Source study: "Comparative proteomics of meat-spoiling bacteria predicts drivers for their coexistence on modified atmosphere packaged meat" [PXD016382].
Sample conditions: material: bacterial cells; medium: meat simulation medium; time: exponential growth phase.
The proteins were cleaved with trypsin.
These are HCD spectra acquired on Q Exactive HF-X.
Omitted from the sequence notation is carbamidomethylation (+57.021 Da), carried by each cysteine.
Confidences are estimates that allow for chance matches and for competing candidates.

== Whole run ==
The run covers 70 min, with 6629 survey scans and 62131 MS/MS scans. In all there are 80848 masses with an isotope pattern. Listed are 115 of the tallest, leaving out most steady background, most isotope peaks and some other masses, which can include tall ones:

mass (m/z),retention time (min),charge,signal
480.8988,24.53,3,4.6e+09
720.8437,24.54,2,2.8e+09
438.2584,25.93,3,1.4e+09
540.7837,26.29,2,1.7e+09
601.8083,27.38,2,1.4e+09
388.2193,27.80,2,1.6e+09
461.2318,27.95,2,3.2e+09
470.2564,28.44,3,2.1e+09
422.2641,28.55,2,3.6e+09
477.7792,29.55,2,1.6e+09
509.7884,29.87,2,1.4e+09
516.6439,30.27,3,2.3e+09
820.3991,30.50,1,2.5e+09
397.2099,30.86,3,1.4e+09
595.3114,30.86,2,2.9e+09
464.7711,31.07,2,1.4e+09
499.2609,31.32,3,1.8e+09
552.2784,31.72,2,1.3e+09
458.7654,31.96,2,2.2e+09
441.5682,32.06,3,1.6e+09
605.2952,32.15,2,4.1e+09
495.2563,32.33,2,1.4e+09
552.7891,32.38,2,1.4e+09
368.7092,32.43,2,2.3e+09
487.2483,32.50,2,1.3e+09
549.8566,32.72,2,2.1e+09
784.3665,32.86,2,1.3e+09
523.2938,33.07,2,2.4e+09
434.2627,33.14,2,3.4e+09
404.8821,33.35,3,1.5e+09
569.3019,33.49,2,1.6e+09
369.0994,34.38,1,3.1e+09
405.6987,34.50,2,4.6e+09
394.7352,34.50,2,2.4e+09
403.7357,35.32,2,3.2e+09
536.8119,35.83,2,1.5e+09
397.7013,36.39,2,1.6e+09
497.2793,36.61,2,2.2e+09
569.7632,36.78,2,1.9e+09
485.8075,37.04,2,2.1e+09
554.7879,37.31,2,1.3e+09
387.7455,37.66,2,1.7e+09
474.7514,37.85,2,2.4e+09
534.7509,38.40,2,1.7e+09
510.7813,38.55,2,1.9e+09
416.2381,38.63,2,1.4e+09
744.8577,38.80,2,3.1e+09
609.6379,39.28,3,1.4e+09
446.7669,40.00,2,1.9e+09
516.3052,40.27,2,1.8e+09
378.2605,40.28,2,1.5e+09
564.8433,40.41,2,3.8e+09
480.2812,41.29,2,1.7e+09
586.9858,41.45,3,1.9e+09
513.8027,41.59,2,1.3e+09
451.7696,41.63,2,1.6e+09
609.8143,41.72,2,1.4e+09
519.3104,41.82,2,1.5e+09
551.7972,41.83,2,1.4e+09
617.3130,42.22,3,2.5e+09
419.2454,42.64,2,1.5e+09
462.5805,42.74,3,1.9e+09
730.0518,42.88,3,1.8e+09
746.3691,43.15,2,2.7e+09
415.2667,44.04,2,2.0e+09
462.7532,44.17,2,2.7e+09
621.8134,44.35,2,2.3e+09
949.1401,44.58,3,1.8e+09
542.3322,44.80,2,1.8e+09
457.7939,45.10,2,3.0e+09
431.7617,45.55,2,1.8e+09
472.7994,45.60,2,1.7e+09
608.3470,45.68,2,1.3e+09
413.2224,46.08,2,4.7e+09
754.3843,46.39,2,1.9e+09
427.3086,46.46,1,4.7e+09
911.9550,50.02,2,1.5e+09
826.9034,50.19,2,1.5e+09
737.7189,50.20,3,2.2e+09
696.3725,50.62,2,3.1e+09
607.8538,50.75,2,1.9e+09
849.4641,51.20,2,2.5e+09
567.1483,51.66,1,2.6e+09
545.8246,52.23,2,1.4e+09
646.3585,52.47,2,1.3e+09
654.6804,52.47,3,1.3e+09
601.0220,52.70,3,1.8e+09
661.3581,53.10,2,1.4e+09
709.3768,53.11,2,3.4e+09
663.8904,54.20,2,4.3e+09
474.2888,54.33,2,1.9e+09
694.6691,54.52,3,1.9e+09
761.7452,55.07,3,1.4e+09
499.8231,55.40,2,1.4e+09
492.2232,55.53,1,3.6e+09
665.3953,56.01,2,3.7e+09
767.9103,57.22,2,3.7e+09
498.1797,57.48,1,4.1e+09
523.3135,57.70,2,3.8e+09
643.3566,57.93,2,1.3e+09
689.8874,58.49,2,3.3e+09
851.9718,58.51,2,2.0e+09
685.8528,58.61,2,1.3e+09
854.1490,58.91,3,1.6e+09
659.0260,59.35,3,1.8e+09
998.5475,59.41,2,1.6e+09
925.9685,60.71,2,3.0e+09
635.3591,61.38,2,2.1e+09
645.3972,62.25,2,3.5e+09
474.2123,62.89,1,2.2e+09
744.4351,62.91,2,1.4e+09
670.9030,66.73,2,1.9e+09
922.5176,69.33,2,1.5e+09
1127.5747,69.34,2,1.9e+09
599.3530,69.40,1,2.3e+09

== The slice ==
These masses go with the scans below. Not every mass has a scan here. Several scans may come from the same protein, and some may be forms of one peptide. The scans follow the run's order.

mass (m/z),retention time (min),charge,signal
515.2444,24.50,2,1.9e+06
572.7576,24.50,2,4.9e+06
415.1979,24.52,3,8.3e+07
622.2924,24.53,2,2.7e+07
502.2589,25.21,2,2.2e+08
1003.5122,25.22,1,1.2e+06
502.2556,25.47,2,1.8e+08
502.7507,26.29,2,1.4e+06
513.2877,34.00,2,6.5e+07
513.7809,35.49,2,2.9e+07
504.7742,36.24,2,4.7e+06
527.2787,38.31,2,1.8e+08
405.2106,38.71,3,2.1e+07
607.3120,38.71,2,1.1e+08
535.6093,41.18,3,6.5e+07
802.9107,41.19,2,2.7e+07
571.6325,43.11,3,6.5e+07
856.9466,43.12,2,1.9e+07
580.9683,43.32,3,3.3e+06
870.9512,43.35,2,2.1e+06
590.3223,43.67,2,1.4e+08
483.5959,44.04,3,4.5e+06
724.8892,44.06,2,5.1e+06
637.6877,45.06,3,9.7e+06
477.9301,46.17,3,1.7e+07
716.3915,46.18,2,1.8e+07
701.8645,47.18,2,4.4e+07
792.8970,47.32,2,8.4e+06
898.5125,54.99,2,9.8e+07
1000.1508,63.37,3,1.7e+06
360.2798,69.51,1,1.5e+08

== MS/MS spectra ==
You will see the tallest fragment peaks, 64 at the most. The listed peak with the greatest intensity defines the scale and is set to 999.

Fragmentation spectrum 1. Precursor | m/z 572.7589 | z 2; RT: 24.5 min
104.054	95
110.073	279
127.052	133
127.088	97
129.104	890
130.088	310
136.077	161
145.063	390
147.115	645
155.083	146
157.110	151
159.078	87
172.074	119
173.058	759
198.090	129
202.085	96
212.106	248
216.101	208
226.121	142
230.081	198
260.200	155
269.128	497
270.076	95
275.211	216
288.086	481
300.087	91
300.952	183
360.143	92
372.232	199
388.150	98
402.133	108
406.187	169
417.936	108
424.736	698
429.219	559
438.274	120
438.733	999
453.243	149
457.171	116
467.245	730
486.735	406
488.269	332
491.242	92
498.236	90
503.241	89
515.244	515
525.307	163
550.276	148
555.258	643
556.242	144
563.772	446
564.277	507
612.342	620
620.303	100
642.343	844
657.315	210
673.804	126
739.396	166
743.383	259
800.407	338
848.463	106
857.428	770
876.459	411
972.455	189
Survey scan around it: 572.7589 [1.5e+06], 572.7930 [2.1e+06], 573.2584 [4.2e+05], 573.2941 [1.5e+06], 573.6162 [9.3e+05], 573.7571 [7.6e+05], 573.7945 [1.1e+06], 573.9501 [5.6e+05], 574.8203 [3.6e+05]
Putative peptide: DGDGGMSSYKK
ID confidence: 99%
Ion assignments:
Imm-M 104.054
y1-H2O 129.104
y1-NH3 130.088
Imm-Y 136.077
a2 145.063
y1 147.115
b2 173.058
int GDG 230.081
b3-H2O 270.076
y2 275.211
b3 288.086
b5 402.133
y8++ 429.219
y3 438.274
y9++ 486.735
y10++ 515.244
y4 525.307
y5 612.342
y6 743.383
y7 800.407
y8 857.428
y9 972.455

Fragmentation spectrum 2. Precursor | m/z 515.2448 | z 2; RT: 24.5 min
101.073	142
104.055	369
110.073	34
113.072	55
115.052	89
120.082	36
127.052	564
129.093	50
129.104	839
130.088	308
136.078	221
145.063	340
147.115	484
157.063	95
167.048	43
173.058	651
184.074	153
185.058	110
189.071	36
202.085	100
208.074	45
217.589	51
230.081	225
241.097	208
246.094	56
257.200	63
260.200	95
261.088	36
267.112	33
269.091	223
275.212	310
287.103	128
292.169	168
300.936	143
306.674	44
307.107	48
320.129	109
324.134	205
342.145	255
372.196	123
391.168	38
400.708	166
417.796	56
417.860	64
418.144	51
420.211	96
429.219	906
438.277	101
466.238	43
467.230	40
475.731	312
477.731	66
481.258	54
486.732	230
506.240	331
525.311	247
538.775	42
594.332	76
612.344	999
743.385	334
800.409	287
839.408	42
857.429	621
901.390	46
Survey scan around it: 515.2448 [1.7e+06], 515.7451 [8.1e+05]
Against scan 1, this peptide measures about 115.03 Da lighter. The two peak together, so the shorter may have broken off the longer in the ion source. Recurring here: that scan's y3, y4, y5, y6, y7, y8, y8++ and y9++. Shifted by that mass: that scan's b3 to 173.058 (b2 here), b5 to 287.103 (b4 here).
Putative peptide: GDGGMSSYKK
ID confidence: 99%
Ion assignments:
Imm-M 104.055
int GG 115.052
y1-H2O 129.104
y1-NH3 130.088
Imm-Y 136.078
a2 145.063
y1 147.115
b2 173.058
int GM 189.071
a3 202.085
b3 230.081
int GGM 246.094
y2-H2O 257.200
b4-H2O 269.091
y2 275.212
b4 287.103
int YK 292.169
y5++ 306.674
y6++ 372.196
y7++ 400.708
b5 418.144
y8-H2O++ 420.211
y8++ 429.219
y3 438.277
int SSYK 466.238
y9-H2O++ 477.731
y9++ 486.732
precursor-H2O++ 506.240
y4 525.311
y5-H2O 594.332
y5 612.344
y6 743.385
y7 800.409
y8 857.429

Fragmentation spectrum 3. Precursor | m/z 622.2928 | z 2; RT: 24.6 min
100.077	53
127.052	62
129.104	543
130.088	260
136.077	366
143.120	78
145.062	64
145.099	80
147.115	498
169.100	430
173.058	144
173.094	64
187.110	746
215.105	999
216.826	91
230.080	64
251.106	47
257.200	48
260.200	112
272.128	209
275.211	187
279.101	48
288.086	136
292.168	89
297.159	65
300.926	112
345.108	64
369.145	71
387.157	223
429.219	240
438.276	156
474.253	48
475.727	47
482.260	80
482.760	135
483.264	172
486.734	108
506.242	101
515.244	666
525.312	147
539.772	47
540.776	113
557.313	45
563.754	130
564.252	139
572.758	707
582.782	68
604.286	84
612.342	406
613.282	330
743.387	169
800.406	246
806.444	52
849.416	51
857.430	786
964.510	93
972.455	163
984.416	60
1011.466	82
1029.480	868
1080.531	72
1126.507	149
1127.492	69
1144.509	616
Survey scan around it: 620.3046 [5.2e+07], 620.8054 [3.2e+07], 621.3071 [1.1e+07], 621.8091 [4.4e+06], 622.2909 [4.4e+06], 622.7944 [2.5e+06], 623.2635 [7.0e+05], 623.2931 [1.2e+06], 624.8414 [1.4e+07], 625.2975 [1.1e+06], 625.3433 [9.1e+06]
Compared with scan 1, the neutral mass is about 99.07 Da heavier. The two peak together, so the shorter may have broken off the longer in the ion source. The peaks in common include that scan's y5, y6, y7, y8, y8++, y9, y9++ and y10++. Shifted by that mass: scan 1's b2 to 272.128 (b3 here), b3 to 387.157 (b4 here).
Putative peptide: VDGDGGMSSYKK
ID confidence: 99%
Ion assignments:
y1-H2O 129.104
y1-NH3 130.088
Imm-Y 136.077
int DG-CO 145.062
y1 147.115
int DG 173.058
a2 187.110
b2 215.105
int GDG 230.080
int SY 251.106
y2-H2O 257.200
b3 272.128
y2 275.211
int DGD 288.086
int YK 292.168
int DGDG 345.108
b4-H2O 369.145
b4 387.157
y8++ 429.219
y3 438.276
y9++ 486.734
y10-H2O++ 506.242
y10++ 515.244
y4 525.312
y11-H2O++ 563.754
y11-H2O++ iso1 564.252
y11++ 572.758
y5 612.342
precursor-H2O++ 613.282
y6 743.387
y7 800.406
y8 857.430
y9 972.455
y10-H2O 1011.466
y10 1029.480
y11-H2O 1126.507
y11-NH3 1127.492
y11 1144.509

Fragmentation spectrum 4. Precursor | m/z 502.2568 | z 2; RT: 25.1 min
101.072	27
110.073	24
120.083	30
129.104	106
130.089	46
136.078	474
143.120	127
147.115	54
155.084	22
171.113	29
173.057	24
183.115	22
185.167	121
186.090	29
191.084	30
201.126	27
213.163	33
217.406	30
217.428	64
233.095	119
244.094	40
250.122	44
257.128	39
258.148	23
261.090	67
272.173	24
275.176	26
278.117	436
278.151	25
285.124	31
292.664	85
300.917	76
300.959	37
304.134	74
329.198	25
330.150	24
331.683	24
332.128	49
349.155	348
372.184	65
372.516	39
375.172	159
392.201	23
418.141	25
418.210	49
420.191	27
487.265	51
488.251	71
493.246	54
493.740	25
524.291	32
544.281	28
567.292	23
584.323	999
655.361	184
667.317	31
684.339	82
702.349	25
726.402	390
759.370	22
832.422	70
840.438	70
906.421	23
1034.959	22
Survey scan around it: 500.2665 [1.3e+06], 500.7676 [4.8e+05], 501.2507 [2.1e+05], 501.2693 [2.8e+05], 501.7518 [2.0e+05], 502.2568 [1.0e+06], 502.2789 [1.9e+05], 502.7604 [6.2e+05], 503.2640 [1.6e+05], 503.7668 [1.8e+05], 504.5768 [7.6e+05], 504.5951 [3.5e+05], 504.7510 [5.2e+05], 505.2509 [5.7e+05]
Putative peptide: YNAAPGTGPR
ID confidence: 99%
Ion assignments:
Imm-Y 136.078
int PG 155.084
int NA 186.090
a2 250.122
int NAA 257.128
b2-NH3 261.090
y2 272.173
b2 278.117
y6++ 292.664
y3 329.198
b3-NH3 332.128
b3 349.155
b4 420.191
y5 487.265
precursor-H2O++ 493.246
precursor-NH3++ 493.740
y6-NH3 567.292
y6 584.323
y7 655.361
y8 726.402
y9 840.438

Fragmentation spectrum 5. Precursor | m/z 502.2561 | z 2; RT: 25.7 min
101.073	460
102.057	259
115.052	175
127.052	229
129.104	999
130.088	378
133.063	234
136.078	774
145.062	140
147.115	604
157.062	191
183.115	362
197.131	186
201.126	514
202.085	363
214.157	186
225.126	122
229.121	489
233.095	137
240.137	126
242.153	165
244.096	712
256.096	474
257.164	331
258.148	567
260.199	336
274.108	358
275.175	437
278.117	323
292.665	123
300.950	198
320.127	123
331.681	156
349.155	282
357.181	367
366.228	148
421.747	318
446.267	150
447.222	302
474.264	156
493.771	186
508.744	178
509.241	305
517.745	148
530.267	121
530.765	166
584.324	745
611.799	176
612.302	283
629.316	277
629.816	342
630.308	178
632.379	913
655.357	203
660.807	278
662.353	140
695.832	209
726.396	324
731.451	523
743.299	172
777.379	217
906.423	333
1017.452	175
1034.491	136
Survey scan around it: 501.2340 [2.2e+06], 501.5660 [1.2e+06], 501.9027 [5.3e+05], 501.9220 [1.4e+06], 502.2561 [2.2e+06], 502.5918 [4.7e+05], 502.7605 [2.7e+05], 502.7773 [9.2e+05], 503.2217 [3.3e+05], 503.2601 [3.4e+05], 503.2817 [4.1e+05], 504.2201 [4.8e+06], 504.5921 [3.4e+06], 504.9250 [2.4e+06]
The same precursor as scan 4. The peaks in common include scan 4's b2, b3, y6, y6++, y7 and y8.
Putative peptide: YNAAPGTGPR
ID confidence: 90%
Ion assignments:
Imm-Y 136.078
b2 278.117
y6++ 292.665
b3 349.155
y6 584.324
y7 655.357
y8 726.396
Probable second peptide in the scan: LDQLQEDSKGDQK (3+, m/z 501.92): y1 147.115, b2 229.121, y2 275.175, b3 357.181, y4 447.222, y6 662.353, y7 777.379, y8 906.423, y9 1034.491

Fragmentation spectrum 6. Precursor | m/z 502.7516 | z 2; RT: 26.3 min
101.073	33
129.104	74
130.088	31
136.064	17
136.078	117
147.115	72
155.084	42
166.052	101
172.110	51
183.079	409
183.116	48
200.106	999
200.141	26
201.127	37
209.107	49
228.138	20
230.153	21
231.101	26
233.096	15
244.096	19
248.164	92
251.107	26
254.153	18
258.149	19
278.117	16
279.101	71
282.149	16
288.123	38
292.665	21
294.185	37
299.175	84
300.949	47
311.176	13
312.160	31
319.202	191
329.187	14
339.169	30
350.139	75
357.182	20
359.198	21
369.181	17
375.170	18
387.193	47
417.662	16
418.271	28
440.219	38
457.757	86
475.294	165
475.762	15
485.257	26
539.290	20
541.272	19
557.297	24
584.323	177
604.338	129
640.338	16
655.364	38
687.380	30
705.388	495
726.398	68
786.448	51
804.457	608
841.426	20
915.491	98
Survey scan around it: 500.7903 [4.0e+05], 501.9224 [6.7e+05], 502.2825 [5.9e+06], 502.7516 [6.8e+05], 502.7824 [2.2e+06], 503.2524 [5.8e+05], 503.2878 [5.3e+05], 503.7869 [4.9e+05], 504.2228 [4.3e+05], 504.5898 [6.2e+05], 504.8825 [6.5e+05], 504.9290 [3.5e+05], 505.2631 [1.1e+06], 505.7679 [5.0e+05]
Compared with scan 4, this peptide measures about 0.99 Da heavier. Shared peaks include that scan's y6, y6++, y7 and y8. Moved by the same mass: that scan's b2 to 279.101, b3 to 350.139, y9 to 841.426.
Putative peptide: YN(deam)AAPGTGPR
ID confidence: 65%
Competing matches: none of these [35%]
Ion assignments:
Imm-Y 136.078
a2 251.107
b2 279.101
y6++ 292.665
b3 350.139
y6 584.323
y7 655.364
y8 726.398
y9 841.426

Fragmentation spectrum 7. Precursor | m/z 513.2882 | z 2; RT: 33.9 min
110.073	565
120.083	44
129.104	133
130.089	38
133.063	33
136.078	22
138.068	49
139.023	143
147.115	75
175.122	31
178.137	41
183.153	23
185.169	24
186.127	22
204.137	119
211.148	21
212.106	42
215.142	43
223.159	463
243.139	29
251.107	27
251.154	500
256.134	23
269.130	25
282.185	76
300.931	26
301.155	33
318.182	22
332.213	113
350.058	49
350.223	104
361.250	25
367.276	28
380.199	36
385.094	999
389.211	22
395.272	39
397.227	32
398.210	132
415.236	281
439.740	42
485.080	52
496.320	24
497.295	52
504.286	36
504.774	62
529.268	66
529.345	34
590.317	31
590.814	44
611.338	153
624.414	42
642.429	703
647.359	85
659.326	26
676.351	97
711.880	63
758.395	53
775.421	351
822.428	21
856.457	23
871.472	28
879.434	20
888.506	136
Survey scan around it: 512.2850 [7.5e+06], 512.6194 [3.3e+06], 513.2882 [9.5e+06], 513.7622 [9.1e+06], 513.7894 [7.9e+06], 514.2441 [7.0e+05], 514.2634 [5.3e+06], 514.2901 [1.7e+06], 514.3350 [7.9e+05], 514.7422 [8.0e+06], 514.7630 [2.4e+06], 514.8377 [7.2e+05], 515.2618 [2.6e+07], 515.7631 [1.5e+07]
Putative peptide: HLVFNPNGK
ID confidence: 99%
Ion assignments:
Imm-H 110.073
Imm-F 120.083
y1-H2O 129.104
y1-NH3 130.089
y1 147.115
y2-H2O 186.127
y2 204.137
int NP 212.106
a2 223.159
b2 251.154
int PNG 269.130
y3-NH3 301.155
y3 318.182
b3-H2O 332.213
b3 350.223
y4-H2O 397.227
y4-NH3 398.210
y4 415.236
b4 497.295
precursor-H2O++ 504.286
precursor-NH3++ 504.774
b5 611.338
y6-NH3 659.326
y6 676.351
y7-NH3 758.395
y7 775.421
y8-NH3 871.472
y8 888.506

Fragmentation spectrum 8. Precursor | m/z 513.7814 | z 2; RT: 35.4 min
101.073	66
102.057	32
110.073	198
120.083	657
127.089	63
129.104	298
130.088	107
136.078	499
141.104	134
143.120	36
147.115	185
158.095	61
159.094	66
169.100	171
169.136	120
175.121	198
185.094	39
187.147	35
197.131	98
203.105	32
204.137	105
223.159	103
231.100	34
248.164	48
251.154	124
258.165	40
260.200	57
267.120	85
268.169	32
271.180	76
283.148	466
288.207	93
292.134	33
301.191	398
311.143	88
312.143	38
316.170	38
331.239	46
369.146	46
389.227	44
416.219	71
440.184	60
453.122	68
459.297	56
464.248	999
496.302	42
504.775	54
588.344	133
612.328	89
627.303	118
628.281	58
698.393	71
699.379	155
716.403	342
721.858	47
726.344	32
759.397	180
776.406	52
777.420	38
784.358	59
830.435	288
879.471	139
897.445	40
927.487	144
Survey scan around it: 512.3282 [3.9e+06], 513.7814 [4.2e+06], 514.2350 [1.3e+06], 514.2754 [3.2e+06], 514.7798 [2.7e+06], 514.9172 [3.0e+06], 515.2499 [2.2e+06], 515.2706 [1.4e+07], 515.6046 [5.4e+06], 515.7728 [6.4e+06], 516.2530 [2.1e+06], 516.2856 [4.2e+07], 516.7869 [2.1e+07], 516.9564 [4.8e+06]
Putative peptide: HLVFNPN(deam)GK
ID confidence: 30%
Competing matches: none of these [70%]
Ion assignments:
Imm-H 110.073
Imm-F 120.083
y1-H2O 129.104
y1-NH3 130.088
y1 147.115
y2 204.137
a2 223.159
b2 251.154
y4 416.219
precursor-H2O++ 504.775
y7 776.406

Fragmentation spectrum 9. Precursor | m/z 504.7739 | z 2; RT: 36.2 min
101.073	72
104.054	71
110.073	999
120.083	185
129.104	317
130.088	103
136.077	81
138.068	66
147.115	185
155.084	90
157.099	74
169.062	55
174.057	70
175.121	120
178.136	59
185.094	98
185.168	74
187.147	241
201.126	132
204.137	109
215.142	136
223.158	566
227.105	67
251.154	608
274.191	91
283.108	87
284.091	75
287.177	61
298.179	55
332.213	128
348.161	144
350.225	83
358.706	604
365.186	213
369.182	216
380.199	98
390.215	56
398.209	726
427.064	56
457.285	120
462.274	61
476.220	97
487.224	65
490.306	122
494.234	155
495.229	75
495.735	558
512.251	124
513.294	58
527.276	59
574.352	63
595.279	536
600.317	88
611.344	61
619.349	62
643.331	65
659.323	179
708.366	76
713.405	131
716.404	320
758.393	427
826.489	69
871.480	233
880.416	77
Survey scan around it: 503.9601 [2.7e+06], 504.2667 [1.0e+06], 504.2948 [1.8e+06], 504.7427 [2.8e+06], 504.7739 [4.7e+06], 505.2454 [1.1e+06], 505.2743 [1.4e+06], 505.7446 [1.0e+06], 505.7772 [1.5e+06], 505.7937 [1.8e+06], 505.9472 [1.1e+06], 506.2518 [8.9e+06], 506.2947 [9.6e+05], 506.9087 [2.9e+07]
Relative to scan 7, this peptide measures about 17.03 Da lighter. Recurring here: scan 7's b2, b3, b5, y1 and y2. Moved by the same mass: that scan's y4 to 398.209, y6 to 659.323, y7 to 758.393, y8 to 871.480.
Putative peptide: HLVFNPN(-nh3)GK
ID confidence: 75%
Competing matches: none of these [25%]
Ion assignments:
Imm-H 110.073
Imm-F 120.083
y1-H2O 129.104
y1-NH3 130.088
y1 147.115
y2 204.137
a2 223.158
b2 251.154
b3-H2O 332.213
b3 350.225
y4-H2O 380.199
y4 398.209
y5-NH3 495.229
y5 512.251
b5 611.344
y6 659.323
y7 758.393
y8 871.480

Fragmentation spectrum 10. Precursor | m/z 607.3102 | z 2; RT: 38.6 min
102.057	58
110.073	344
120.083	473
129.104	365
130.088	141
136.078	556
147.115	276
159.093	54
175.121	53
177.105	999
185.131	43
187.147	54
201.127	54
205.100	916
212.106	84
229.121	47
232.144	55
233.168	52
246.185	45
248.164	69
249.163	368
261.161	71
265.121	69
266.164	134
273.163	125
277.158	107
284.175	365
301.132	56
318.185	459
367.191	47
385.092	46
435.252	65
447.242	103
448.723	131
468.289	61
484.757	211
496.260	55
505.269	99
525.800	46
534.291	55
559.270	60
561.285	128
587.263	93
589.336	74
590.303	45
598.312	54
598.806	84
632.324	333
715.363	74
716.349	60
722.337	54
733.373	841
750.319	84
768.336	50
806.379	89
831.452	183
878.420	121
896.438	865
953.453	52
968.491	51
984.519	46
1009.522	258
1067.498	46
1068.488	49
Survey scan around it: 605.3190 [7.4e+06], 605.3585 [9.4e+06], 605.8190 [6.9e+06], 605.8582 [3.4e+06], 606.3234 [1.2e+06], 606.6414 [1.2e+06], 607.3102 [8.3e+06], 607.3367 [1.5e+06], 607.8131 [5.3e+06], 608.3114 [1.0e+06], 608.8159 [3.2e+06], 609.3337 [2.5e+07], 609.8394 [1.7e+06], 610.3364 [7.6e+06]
Putative peptide: GFLYTANYHK
ID confidence: 99%
Ion assignments:
Imm-H 110.073
Imm-F 120.083
y1-H2O 129.104
y1-NH3 130.088
Imm-Y 136.078
y1 147.115
a2 177.105
b2 205.100
int FL-CO 233.168
int LY-CO 249.163
int FL 261.161
int YT 265.121
y2-H2O 266.164
int LY 277.158
y2 284.175
int YH 301.132
b3 318.185
y6++ 367.191
y3 447.242
y7++ 448.723
y8-H2O++ 496.260
y8++ 505.269
y4 561.285
precursor-H2O++ 598.312
y5 632.324
y6-H2O 715.363
y6-NH3 716.349
y6 733.373
y7-H2O 878.420
y7 896.438
y8 1009.522

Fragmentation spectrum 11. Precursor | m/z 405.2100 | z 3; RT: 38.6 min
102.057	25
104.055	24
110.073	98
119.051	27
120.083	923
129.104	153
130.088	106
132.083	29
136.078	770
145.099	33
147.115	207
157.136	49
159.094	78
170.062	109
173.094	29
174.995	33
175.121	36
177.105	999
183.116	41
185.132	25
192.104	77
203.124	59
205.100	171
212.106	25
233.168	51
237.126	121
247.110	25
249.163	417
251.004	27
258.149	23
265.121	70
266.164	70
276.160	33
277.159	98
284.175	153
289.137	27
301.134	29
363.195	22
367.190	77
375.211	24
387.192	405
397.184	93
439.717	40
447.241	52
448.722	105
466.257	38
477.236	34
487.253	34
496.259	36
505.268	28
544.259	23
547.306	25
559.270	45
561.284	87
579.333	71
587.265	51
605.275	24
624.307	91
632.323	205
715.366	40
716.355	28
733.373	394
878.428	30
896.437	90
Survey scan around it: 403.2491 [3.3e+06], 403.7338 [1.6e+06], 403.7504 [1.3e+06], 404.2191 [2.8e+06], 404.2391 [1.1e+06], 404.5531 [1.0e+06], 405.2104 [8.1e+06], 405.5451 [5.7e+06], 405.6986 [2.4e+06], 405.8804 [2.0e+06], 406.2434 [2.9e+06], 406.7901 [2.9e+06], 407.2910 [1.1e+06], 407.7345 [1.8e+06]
The same neutral mass as scan 10, at another charge and at about the same time. Recurring here: scan 10's y3, y4, y5, y6, y6++, y7, y7++ and y8++.
Putative peptide: GFLYTANYHK
ID confidence: 99%
Ion assignments:
Imm-H 110.073
Imm-F 120.083
y1-H2O 129.104
y1-NH3 130.088
Imm-Y 136.078
int TA-CO 145.099
y1 147.115
int TA 173.094
a2 177.105
b2 205.100
int YT-CO 237.126
int YT-H2O 247.110
int LY-CO 249.163
int YT 265.121
y2-H2O 266.164
int LY 277.159
y2 284.175
int YH 301.134
y6++ 367.190
y7-H2O++ 439.717
y3 447.241
y7++ 448.722
y8-H2O++ 496.259
y8++ 505.268
y4-NH3 544.259
y4 561.284
y5 632.323
y6-H2O 715.366
y6 733.373
y7-H2O 878.428
y7 896.437

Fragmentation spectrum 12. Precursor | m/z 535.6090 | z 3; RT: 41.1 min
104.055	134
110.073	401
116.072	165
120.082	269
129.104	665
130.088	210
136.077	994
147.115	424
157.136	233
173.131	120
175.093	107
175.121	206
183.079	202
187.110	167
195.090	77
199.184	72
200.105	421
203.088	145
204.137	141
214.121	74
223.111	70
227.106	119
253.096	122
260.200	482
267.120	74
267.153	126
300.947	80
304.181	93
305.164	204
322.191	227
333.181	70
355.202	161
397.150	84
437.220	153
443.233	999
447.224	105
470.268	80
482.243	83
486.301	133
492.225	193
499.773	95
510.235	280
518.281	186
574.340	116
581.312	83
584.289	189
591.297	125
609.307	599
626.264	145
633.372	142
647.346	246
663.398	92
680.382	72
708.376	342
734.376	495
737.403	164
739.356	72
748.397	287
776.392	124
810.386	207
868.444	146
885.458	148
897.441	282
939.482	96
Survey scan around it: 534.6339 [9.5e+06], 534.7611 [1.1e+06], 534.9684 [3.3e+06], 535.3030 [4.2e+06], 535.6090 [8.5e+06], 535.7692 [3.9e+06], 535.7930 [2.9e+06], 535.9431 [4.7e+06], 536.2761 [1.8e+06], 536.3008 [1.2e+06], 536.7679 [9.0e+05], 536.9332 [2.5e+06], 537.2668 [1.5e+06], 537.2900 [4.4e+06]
Putative peptide: GHDSIVVYSISNEGK
ID confidence: 99%
Ion assignments:
Imm-H 110.073
y1-H2O 129.104
y1-NH3 130.088
Imm-Y 136.077
y1 147.115
y2-NH3 187.110
b2 195.090
y2 204.137
y3 333.181
b4 397.150
y4 447.224
a5 482.243
b5-H2O 492.225
b5 510.235
a6 581.312
b6-H2O 591.297
b6 609.307
y6 647.346
a7 680.382
b7 708.376
y7 734.376
y8 897.441

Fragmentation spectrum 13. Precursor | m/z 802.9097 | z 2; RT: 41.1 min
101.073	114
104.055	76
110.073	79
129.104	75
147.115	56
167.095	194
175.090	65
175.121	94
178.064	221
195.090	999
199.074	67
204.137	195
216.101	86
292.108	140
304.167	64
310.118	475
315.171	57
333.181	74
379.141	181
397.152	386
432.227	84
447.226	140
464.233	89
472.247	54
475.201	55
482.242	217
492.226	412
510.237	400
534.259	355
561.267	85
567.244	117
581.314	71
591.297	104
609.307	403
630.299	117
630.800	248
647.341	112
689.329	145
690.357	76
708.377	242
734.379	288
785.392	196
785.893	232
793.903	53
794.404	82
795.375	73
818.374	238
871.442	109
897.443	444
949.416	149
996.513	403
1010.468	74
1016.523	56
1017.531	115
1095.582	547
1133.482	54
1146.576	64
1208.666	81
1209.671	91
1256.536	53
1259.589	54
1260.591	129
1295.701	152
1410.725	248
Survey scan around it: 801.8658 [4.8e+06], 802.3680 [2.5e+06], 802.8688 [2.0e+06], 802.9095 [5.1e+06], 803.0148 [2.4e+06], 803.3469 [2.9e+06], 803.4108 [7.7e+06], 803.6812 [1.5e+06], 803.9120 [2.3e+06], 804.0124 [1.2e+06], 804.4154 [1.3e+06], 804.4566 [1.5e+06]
Same neutral mass as scan 12, in a different charge state and at about the same time. Recurring here: that scan's b7, y1, y2, y3, y4, y6, y7 and y8.
Putative peptide: GHDSIVVYSISNEGK
ID confidence: 99%
Ion assignments:
Imm-H 110.073
y1-H2O 129.104
y1 147.115
a2 167.095
b2 195.090
y2 204.137
b3-H2O 292.108
b3 310.118
y3-H2O 315.171
y3 333.181
b4-H2O 379.141
b4 397.152
y4 447.226
a5 482.242
b5-H2O 492.226
b5 510.237
y5 534.259
a6 581.314
b6-H2O 591.297
b6 609.307
y6 647.341
b7 708.377
y7 734.379
precursor-H2O++ 793.903
precursor-NH3++ 794.404
b8 871.442
y8 897.443
y9 996.513
y10 1095.582
y11 1208.666
y11 iso1 1209.671
y12 1295.701
y13 1410.725
Probable second peptide in the scan: IGETHEGASQMDWM(ox)EQEQER (3+, m/z 803.01): y1 175.121, y2 304.167, y3 432.227, y4 561.267, y5 689.329, b8 795.375, y6 818.374, b10 1010.468, b12 1256.536

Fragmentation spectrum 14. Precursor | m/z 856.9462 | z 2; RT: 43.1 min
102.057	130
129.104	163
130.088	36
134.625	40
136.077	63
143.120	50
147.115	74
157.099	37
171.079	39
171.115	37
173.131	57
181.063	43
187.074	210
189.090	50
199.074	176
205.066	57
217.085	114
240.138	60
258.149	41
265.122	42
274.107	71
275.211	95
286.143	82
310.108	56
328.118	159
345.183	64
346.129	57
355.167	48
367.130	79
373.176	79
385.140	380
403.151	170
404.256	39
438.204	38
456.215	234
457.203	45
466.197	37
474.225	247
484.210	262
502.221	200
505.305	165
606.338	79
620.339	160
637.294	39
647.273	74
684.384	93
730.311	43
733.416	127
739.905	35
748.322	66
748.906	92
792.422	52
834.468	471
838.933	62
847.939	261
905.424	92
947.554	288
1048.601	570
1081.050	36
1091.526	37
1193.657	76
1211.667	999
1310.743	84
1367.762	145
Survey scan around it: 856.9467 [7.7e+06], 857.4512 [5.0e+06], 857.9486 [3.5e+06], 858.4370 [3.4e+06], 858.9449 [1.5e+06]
Putative peptide: ESEGVYTITLDTEKK
ID confidence: 99%
Ion assignments:
a1 102.057
y1-H2O 129.104
y1-NH3 130.088
Imm-Y 136.077
y1 147.115
int GV 157.099
int EG 187.074
a2 189.090
b2-H2O 199.074
b2 217.085
int EK-H2O 240.138
int EK 258.149
int YT 265.122
int SEG 274.107
y2 275.211
int EGV 286.143
b3-H2O 328.118
b3 346.129
int SEGV 373.176
b4-H2O 385.140
b4 403.151
y3 404.256
a5 474.225
b5-H2O 484.210
b5 502.221
y4 505.305
y10++ 606.338
y5 620.339
b6-H2O 647.273
y12++ 684.384
y6 733.416
y13-H2O++ 739.905
b7-H2O 748.322
y13++ 748.906
y14++ 792.422
y7 834.468
precursor-H2O++ 847.939
y8 947.554
y9 1048.601
y10-H2O 1193.657
y10 1211.667
y11 1310.743
y12 1367.762

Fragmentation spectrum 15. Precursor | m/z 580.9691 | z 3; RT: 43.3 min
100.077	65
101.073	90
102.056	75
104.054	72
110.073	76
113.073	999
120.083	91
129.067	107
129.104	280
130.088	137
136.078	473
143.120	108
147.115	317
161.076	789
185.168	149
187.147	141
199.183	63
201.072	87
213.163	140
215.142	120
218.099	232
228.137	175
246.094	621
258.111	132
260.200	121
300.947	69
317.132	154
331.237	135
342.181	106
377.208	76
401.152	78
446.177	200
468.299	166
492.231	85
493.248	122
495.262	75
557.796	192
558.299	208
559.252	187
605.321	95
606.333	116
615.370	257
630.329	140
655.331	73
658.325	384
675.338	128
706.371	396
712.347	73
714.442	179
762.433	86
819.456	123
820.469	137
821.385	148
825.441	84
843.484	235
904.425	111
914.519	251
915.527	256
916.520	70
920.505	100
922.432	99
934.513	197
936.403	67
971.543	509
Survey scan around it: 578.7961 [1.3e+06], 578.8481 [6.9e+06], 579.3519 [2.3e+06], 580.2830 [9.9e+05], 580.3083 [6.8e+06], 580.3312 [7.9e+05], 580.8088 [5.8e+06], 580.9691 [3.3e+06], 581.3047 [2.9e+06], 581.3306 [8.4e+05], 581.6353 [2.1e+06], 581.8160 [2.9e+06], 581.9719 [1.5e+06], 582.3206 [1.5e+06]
Putative peptide: RESEGVYTITLDTEK
ID confidence: 99%
Ion assignments:
Imm-E 102.056
y1-H2O 129.104
y1-NH3 130.088
Imm-Y 136.078
y1 147.115
y3 377.208
y4 492.231
b5 559.252
y5 605.321
a6 630.329
b6 658.325
y6 706.371
y7 819.456
b7 821.385
b8-H2O 904.425
y8 920.505
b8 922.432
Probable second peptide in the scan: LNNITITGGMK (2+, m/z 581.33): b2 228.137, b3 342.181, y5 493.248, y6 606.333, y8 820.469, y9 934.513

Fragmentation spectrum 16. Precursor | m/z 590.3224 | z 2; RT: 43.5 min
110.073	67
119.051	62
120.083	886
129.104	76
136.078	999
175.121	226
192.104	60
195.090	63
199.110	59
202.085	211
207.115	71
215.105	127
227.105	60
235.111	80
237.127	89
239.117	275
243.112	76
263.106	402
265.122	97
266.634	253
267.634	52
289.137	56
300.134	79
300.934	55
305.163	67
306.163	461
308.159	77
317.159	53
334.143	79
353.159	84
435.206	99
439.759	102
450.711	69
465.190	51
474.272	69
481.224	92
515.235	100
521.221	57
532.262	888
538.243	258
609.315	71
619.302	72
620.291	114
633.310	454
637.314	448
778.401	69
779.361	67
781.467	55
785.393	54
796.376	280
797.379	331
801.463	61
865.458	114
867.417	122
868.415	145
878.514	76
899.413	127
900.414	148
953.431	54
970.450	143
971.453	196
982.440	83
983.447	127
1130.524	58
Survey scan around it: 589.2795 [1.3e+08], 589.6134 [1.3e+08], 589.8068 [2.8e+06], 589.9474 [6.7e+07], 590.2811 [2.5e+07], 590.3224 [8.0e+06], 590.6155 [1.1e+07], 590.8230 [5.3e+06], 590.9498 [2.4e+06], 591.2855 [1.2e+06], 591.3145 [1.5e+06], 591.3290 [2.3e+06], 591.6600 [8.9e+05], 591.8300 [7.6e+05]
Putative peptide: VDSPTYLGLSK
ID confidence: 60%
Competing matches: none of these [40%]
Ion assignments:
Imm-Y 136.078
b2 215.105
y8++ 439.759
y9-H2O++ 474.272
y10-NH3++ 532.262
y8 878.514

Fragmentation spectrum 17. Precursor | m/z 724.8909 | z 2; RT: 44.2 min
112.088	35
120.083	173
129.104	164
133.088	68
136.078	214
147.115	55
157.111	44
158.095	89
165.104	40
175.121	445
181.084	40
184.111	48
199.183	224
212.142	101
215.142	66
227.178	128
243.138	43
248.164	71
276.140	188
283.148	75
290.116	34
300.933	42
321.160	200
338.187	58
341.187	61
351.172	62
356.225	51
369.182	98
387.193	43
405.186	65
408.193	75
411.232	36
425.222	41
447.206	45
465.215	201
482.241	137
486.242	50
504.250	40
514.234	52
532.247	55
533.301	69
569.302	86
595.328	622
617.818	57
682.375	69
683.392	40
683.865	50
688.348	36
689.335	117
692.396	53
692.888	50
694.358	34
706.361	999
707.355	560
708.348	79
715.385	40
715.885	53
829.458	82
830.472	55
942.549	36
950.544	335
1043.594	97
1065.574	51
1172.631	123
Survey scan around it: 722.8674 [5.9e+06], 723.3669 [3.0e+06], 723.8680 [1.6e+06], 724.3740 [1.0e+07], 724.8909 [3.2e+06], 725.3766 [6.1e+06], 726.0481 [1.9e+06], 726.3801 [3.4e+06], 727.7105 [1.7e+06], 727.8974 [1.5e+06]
Putative peptide: M(ox)KETLFLGTYTK isolated at M+1
ID confidence: 95%
Ion assignments:
Imm-F 120.083
y1-H2O 129.104
Imm-Y 136.078
y1 147.115
b2-CH4SO 212.142
y2 248.164
b2 276.140
b3-CH4SO 341.187
b3 405.186
y3 411.232
y5 569.302
precursor-H2O++ 715.385
precursor-H2O++ iso1 715.885
y7 829.458
y8 942.549
y9 1043.594
y10 1172.631

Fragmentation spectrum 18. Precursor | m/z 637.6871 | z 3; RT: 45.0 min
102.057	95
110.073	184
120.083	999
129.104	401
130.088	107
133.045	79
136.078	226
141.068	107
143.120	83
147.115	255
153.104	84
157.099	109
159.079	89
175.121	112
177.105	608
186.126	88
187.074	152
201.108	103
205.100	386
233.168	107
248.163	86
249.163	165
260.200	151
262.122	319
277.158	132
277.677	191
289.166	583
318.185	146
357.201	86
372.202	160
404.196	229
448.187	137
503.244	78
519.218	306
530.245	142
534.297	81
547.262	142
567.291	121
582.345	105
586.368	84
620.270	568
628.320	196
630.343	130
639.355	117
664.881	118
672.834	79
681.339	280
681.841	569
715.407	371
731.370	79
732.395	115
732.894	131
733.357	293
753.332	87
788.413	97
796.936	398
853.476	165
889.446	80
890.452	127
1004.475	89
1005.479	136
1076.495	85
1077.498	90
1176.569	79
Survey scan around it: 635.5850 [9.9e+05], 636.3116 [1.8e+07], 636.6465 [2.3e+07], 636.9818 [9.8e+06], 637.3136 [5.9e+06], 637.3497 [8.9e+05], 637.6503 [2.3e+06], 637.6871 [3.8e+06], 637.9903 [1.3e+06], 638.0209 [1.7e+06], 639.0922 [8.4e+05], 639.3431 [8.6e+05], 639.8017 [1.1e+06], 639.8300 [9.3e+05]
Putative peptide: GFLYTANYHKGEIGVLK isolated at M+1
ID confidence: 90%
Ion assignments:
Imm-E 102.057
Imm-H 110.073
Imm-F 120.083
y1-H2O 129.104
y1-NH3 130.088
Imm-Y 136.078
y1 147.115
a2 177.105
b2 205.100
y2 260.200
b3 318.185
y12++ 664.881
y13++ 715.407
y14++ 796.936
y15++ 853.476

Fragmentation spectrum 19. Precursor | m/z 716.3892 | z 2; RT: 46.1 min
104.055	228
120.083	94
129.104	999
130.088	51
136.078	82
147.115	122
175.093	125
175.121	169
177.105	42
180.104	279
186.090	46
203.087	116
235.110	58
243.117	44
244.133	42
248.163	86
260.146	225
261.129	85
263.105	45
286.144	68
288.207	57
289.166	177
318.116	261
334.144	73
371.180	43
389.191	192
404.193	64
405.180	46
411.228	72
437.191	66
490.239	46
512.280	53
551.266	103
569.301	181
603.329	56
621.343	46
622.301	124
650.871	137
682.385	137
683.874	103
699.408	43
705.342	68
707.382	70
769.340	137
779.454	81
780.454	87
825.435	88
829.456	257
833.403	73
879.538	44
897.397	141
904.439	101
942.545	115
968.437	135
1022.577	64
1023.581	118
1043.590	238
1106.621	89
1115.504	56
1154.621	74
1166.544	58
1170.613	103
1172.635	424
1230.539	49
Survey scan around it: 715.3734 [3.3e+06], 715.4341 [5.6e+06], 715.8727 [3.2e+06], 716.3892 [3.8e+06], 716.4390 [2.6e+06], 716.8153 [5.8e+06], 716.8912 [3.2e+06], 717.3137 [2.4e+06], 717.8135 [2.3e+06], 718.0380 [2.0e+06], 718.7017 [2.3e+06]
Putative peptide: MKETLFLGTYTK
ID confidence: 99%
Ion assignments:
Imm-M 104.055
Imm-F 120.083
y1-H2O 129.104
y1-NH3 130.088
Imm-Y 136.078
y1 147.115
b2-NH3 243.117
y2 248.163
b2 260.146
b3-H2O 371.180
b3 389.191
y3 411.228
b4 490.239
y4 512.280
y5 569.301
b5 603.329
y11++ 650.871
y6 682.385
precursor-H2O++ 707.382
y7 829.456
y8 942.545
y9 1043.590
y10-H2O 1154.621
y10 1172.635
Probable second peptide in the scan: MADFAQM(ox)AFDNR (2+, m/z 716.81): y1 175.121, b2 203.087, y2 289.166, b3 318.116, y3 404.193, y4 551.266, y5 622.301, y6 769.340, y7 897.397, y8 968.437, y9 1115.504, y10 1230.539

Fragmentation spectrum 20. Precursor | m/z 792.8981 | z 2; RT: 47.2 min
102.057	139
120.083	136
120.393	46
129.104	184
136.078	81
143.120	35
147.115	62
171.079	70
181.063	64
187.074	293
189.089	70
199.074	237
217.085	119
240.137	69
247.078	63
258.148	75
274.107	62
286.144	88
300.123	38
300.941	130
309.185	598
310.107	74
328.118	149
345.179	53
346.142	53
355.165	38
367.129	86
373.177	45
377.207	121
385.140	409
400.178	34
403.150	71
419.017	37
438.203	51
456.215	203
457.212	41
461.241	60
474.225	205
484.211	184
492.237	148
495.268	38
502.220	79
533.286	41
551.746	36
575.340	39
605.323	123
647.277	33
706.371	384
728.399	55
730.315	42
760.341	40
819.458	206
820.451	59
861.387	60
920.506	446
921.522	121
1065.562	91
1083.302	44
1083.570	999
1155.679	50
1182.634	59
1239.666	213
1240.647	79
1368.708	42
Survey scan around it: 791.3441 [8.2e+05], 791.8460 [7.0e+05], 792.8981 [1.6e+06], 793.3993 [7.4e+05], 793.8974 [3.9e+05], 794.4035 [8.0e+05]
Compared with scan 14, the neutral mass is about 128.10 Da lighter. Shared peaks include scan 14's b2, b4, b5 and y1. Moved by the same mass: that scan's y4 to 377.207 (y3 here), y5 to 492.237 (y4 here), y6 to 605.323 (y5 here), y7 to 706.371 (y6 here), y8 to 819.458 (y7 here).
Putative peptide: ESEGVYTITLDTEK
ID confidence: 99%
Ion assignments:
a1 102.057
y1-H2O 129.104
Imm-Y 136.078
y1 147.115
int EG 187.074
a2 189.089
b2-H2O 199.074
b2 217.085
y2-H2O 258.148
int SEG 274.107
int EGV 286.144
b3-H2O 328.118
int SEGV 373.177
y3 377.207
b4-H2O 385.140
b4 403.150
y4-H2O 474.225
b5-H2O 484.211
y4 492.237
b5 502.220
y9-H2O++ 533.286
y5 605.323
b6-H2O 647.277
y6 706.371
y7 819.458
y8 920.506
y9-H2O 1065.562
y9 1083.570
y10 1182.634
y11 1239.666
y12 1368.708

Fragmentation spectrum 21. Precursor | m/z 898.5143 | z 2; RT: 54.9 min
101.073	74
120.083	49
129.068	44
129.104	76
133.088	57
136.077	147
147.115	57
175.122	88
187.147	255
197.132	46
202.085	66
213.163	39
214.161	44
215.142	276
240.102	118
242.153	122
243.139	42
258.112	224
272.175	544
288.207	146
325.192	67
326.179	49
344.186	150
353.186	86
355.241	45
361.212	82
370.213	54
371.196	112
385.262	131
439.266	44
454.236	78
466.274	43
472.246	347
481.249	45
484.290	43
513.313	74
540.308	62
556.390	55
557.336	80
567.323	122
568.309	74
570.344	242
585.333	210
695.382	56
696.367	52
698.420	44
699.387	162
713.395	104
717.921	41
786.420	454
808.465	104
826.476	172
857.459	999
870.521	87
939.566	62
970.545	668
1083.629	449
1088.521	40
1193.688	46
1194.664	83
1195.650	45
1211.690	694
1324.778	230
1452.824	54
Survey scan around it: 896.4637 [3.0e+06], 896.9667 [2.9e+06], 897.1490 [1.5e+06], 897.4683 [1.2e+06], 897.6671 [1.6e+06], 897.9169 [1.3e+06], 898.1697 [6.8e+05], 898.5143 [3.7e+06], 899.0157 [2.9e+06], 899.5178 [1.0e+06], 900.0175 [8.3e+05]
Putative peptide: TLEQIQLIASEGQIPR
ID confidence: 99%
Ion assignments:
Imm-Q 101.073
y1 175.122
a2 187.147
b2-H2O 197.132
b2 215.142
int EQ-H2O 240.102
int QI 242.153
int LE 243.139
int EQ 258.112
y2 272.175
b3-H2O 326.179
b3 344.186
int LEQ-H2O 353.186
int IQL 355.241
int QIQ 370.213
int LEQ 371.196
y3 385.262
b4-H2O 454.236
b4 472.246
a5 557.336
b5-H2O 567.323
b5-NH3 568.309
y5 570.344
b5 585.333
b6-H2O 695.382
b6-NH3 696.367
y6 699.387
b6 713.395
y13-H2O++ 717.921
y7 786.420
b7-H2O 808.465
b7 826.476
y8 857.459
b8 939.566
y9 970.545
y10 1083.629
y11-H2O 1193.688
y11-NH3 1194.664
y11 1211.690
y12 1324.778
y13 1452.824

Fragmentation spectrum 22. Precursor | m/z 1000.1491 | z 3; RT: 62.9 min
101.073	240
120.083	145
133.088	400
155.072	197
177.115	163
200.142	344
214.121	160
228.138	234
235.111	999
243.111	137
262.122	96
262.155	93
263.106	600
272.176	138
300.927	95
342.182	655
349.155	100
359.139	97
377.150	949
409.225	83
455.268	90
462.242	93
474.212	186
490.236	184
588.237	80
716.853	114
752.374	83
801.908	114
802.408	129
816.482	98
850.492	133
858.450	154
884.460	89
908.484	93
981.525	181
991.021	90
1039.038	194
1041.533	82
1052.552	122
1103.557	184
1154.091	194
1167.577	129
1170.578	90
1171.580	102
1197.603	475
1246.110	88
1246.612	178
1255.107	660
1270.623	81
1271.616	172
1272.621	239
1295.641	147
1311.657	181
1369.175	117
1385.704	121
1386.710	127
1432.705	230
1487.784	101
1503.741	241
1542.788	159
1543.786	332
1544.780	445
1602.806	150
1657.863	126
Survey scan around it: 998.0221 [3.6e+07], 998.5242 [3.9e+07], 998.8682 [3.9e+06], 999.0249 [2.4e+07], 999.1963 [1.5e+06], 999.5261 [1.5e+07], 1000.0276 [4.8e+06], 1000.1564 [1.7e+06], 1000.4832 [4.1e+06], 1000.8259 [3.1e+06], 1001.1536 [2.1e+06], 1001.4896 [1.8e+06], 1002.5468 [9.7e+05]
Putative peptide: DFNLDSTEDFVIVAHQDSDNLTLFSR
ID confidence: 90%
Ion assignments:
Imm-Q 101.073
Imm-F 120.083
int NL-CO 200.142
int NL 228.138
a2 235.111
int FN 262.122
y2 262.155
b2 263.106
a3 349.155
b3-H2O 359.139
b3 377.150
y3 409.225
a4 462.242
b4 490.236
b5-NH3 588.237
y12++ 716.853
y13++ 752.374
y14++ 801.908
y14++ iso1 802.408
y7 850.492
y15++ 858.450
y17++ 981.525
y18++ 1039.038
y9 1052.552
y19++ 1103.557
y20++ 1154.091
y10 1167.577
y21++ 1197.603
y22-H2O++ 1246.110
y22-H2O++ iso1 1246.612
y22++ 1255.107
y11 1295.641
y23++ 1311.657
y12 1432.705
y13 1503.741
y14 1602.806

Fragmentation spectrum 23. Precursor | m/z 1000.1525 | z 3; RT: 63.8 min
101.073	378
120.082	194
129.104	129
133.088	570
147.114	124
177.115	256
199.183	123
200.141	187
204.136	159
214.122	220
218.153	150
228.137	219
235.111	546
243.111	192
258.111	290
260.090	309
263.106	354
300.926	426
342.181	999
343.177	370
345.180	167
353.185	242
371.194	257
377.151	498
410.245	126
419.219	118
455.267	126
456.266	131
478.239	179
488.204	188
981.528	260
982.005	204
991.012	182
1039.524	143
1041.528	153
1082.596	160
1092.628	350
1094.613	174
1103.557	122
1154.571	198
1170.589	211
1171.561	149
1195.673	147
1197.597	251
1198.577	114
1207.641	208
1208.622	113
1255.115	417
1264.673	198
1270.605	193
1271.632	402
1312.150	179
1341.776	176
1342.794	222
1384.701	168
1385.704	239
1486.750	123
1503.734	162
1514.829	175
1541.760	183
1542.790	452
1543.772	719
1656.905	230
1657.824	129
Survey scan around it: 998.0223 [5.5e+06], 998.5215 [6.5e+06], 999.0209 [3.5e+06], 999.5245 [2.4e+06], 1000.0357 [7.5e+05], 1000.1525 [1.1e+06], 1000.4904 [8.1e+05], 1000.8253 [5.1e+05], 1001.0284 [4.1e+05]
The same precursor as scan 22. Shared peaks include scan 22's b2, b3, y13, y17++, y19++, y21++ and y22++.
Putative peptide: DFNLDSTEDFVIVAHQDSDNLTLFSR
ID confidence: 60%
Competing matches: none of these [40%]
Ion assignments:
Imm-Q 101.073
Imm-F 120.082
a2 235.111
b2 263.106
b3 377.151
y17++ 981.528
y19++ 1103.557
y21++ 1197.597
y22++ 1255.115
y13 1503.734

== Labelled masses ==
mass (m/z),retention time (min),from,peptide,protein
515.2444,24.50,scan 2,GDGGMSSYKK,Lactonase family protein (A0AAW9JP01)
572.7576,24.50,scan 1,DGDGGMSSYKK,Lactonase family protein (A0AAW9JP01)
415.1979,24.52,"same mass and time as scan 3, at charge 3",VDGDGGMSSYKK,Lactonase family protein (A0AAW9JP01)
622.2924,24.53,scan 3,VDGDGGMSSYKK,Lactonase family protein (A0AAW9JP01)
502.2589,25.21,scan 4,YNAAPGTGPR,Lactonase family protein (A0AAW9JP01)
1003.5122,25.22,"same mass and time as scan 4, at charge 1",YNAAPGTGPR,Lactonase family protein (A0AAW9JP01)
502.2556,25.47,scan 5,YNAAPGTGPR,Lactonase family protein (A0AAW9JP01)
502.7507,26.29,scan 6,YN(deam)AAPGTGPR (uncertain),"Lactonase family protein (A0AAW9JP01), if the peptide is right"
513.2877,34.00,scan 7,HLVFNPNGK,Lactonase family protein (A0AAW9JP01)
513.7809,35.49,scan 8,HLVFNPN(deam)GK (only a guess),"Lactonase family protein (A0AAW9JP01), if the peptide is right"
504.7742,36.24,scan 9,HLVFNPN(-nh3)GK (uncertain),"Lactonase family protein (A0AAW9JP01), if the peptide is right"
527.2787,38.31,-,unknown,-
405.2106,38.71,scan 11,GFLYTANYHK,Lactonase family protein (A0AAW9JP01)
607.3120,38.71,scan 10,GFLYTANYHK,Lactonase family protein (A0AAW9JP01)
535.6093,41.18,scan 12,GHDSIVVYSISNEGK,Lactonase family protein (A0AAW9JP01)
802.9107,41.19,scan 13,GHDSIVVYSISNEGK,Lactonase family protein (A0AAW9JP01)
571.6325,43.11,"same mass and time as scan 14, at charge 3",ESEGVYTITLDTEKK,Lactonase family protein (A0AAW9JP01)
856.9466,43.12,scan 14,ESEGVYTITLDTEKK,Lactonase family protein (A0AAW9JP01)
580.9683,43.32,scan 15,RESEGVYTITLDTEK,Lactonase family protein (A0AAW9JP01)
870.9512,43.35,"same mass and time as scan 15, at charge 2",RESEGVYTITLDTEK,Lactonase family protein (A0AAW9JP01)
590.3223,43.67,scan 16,VDSPTYLGLSK (uncertain),"Lactonase family protein (A0AAW9JP01), if the peptide is right"
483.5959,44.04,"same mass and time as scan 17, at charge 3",M(ox)KETLFLGTYTK isolated at M+1,Lactonase family protein (A0AAW9JP01)
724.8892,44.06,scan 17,M(ox)KETLFLGTYTK isolated at M+1,Lactonase family protein (A0AAW9JP01)
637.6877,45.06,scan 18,GFLYTANYHKGEIGVLK isolated at M+1,Lactonase family protein (A0AAW9JP01)
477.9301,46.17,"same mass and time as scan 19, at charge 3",MKETLFLGTYTK,Lactonase family protein (A0AAW9JP01)
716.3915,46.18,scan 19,MKETLFLGTYTK,Lactonase family protein (A0AAW9JP01)
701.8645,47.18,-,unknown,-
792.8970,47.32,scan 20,ESEGVYTITLDTEK,Lactonase family protein (A0AAW9JP01)
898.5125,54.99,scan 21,TLEQIQLIASEGQIPR,Lactonase family protein (A0AAW9JP01)
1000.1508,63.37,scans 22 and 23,DFNLDSTEDFVIVAHQDSDNLTLFSR,Lactonase family protein (A0AAW9JP01)
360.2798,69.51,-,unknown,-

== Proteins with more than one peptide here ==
- Scans 1, 2, 3, 4, 5, 7, 10, 11, 12, 13, 14, 15, 17, 18, 19, 20, 21 and 22: 14 peptides of Lactonase family protein (RAK27_01420, A0AAW9JP01). These scans cover residues 1-28, 60-71, 100-116, 184-202 and 263-319 of its 343 residues. Scans 6, 8, 9, 16 and 23 may belong here too.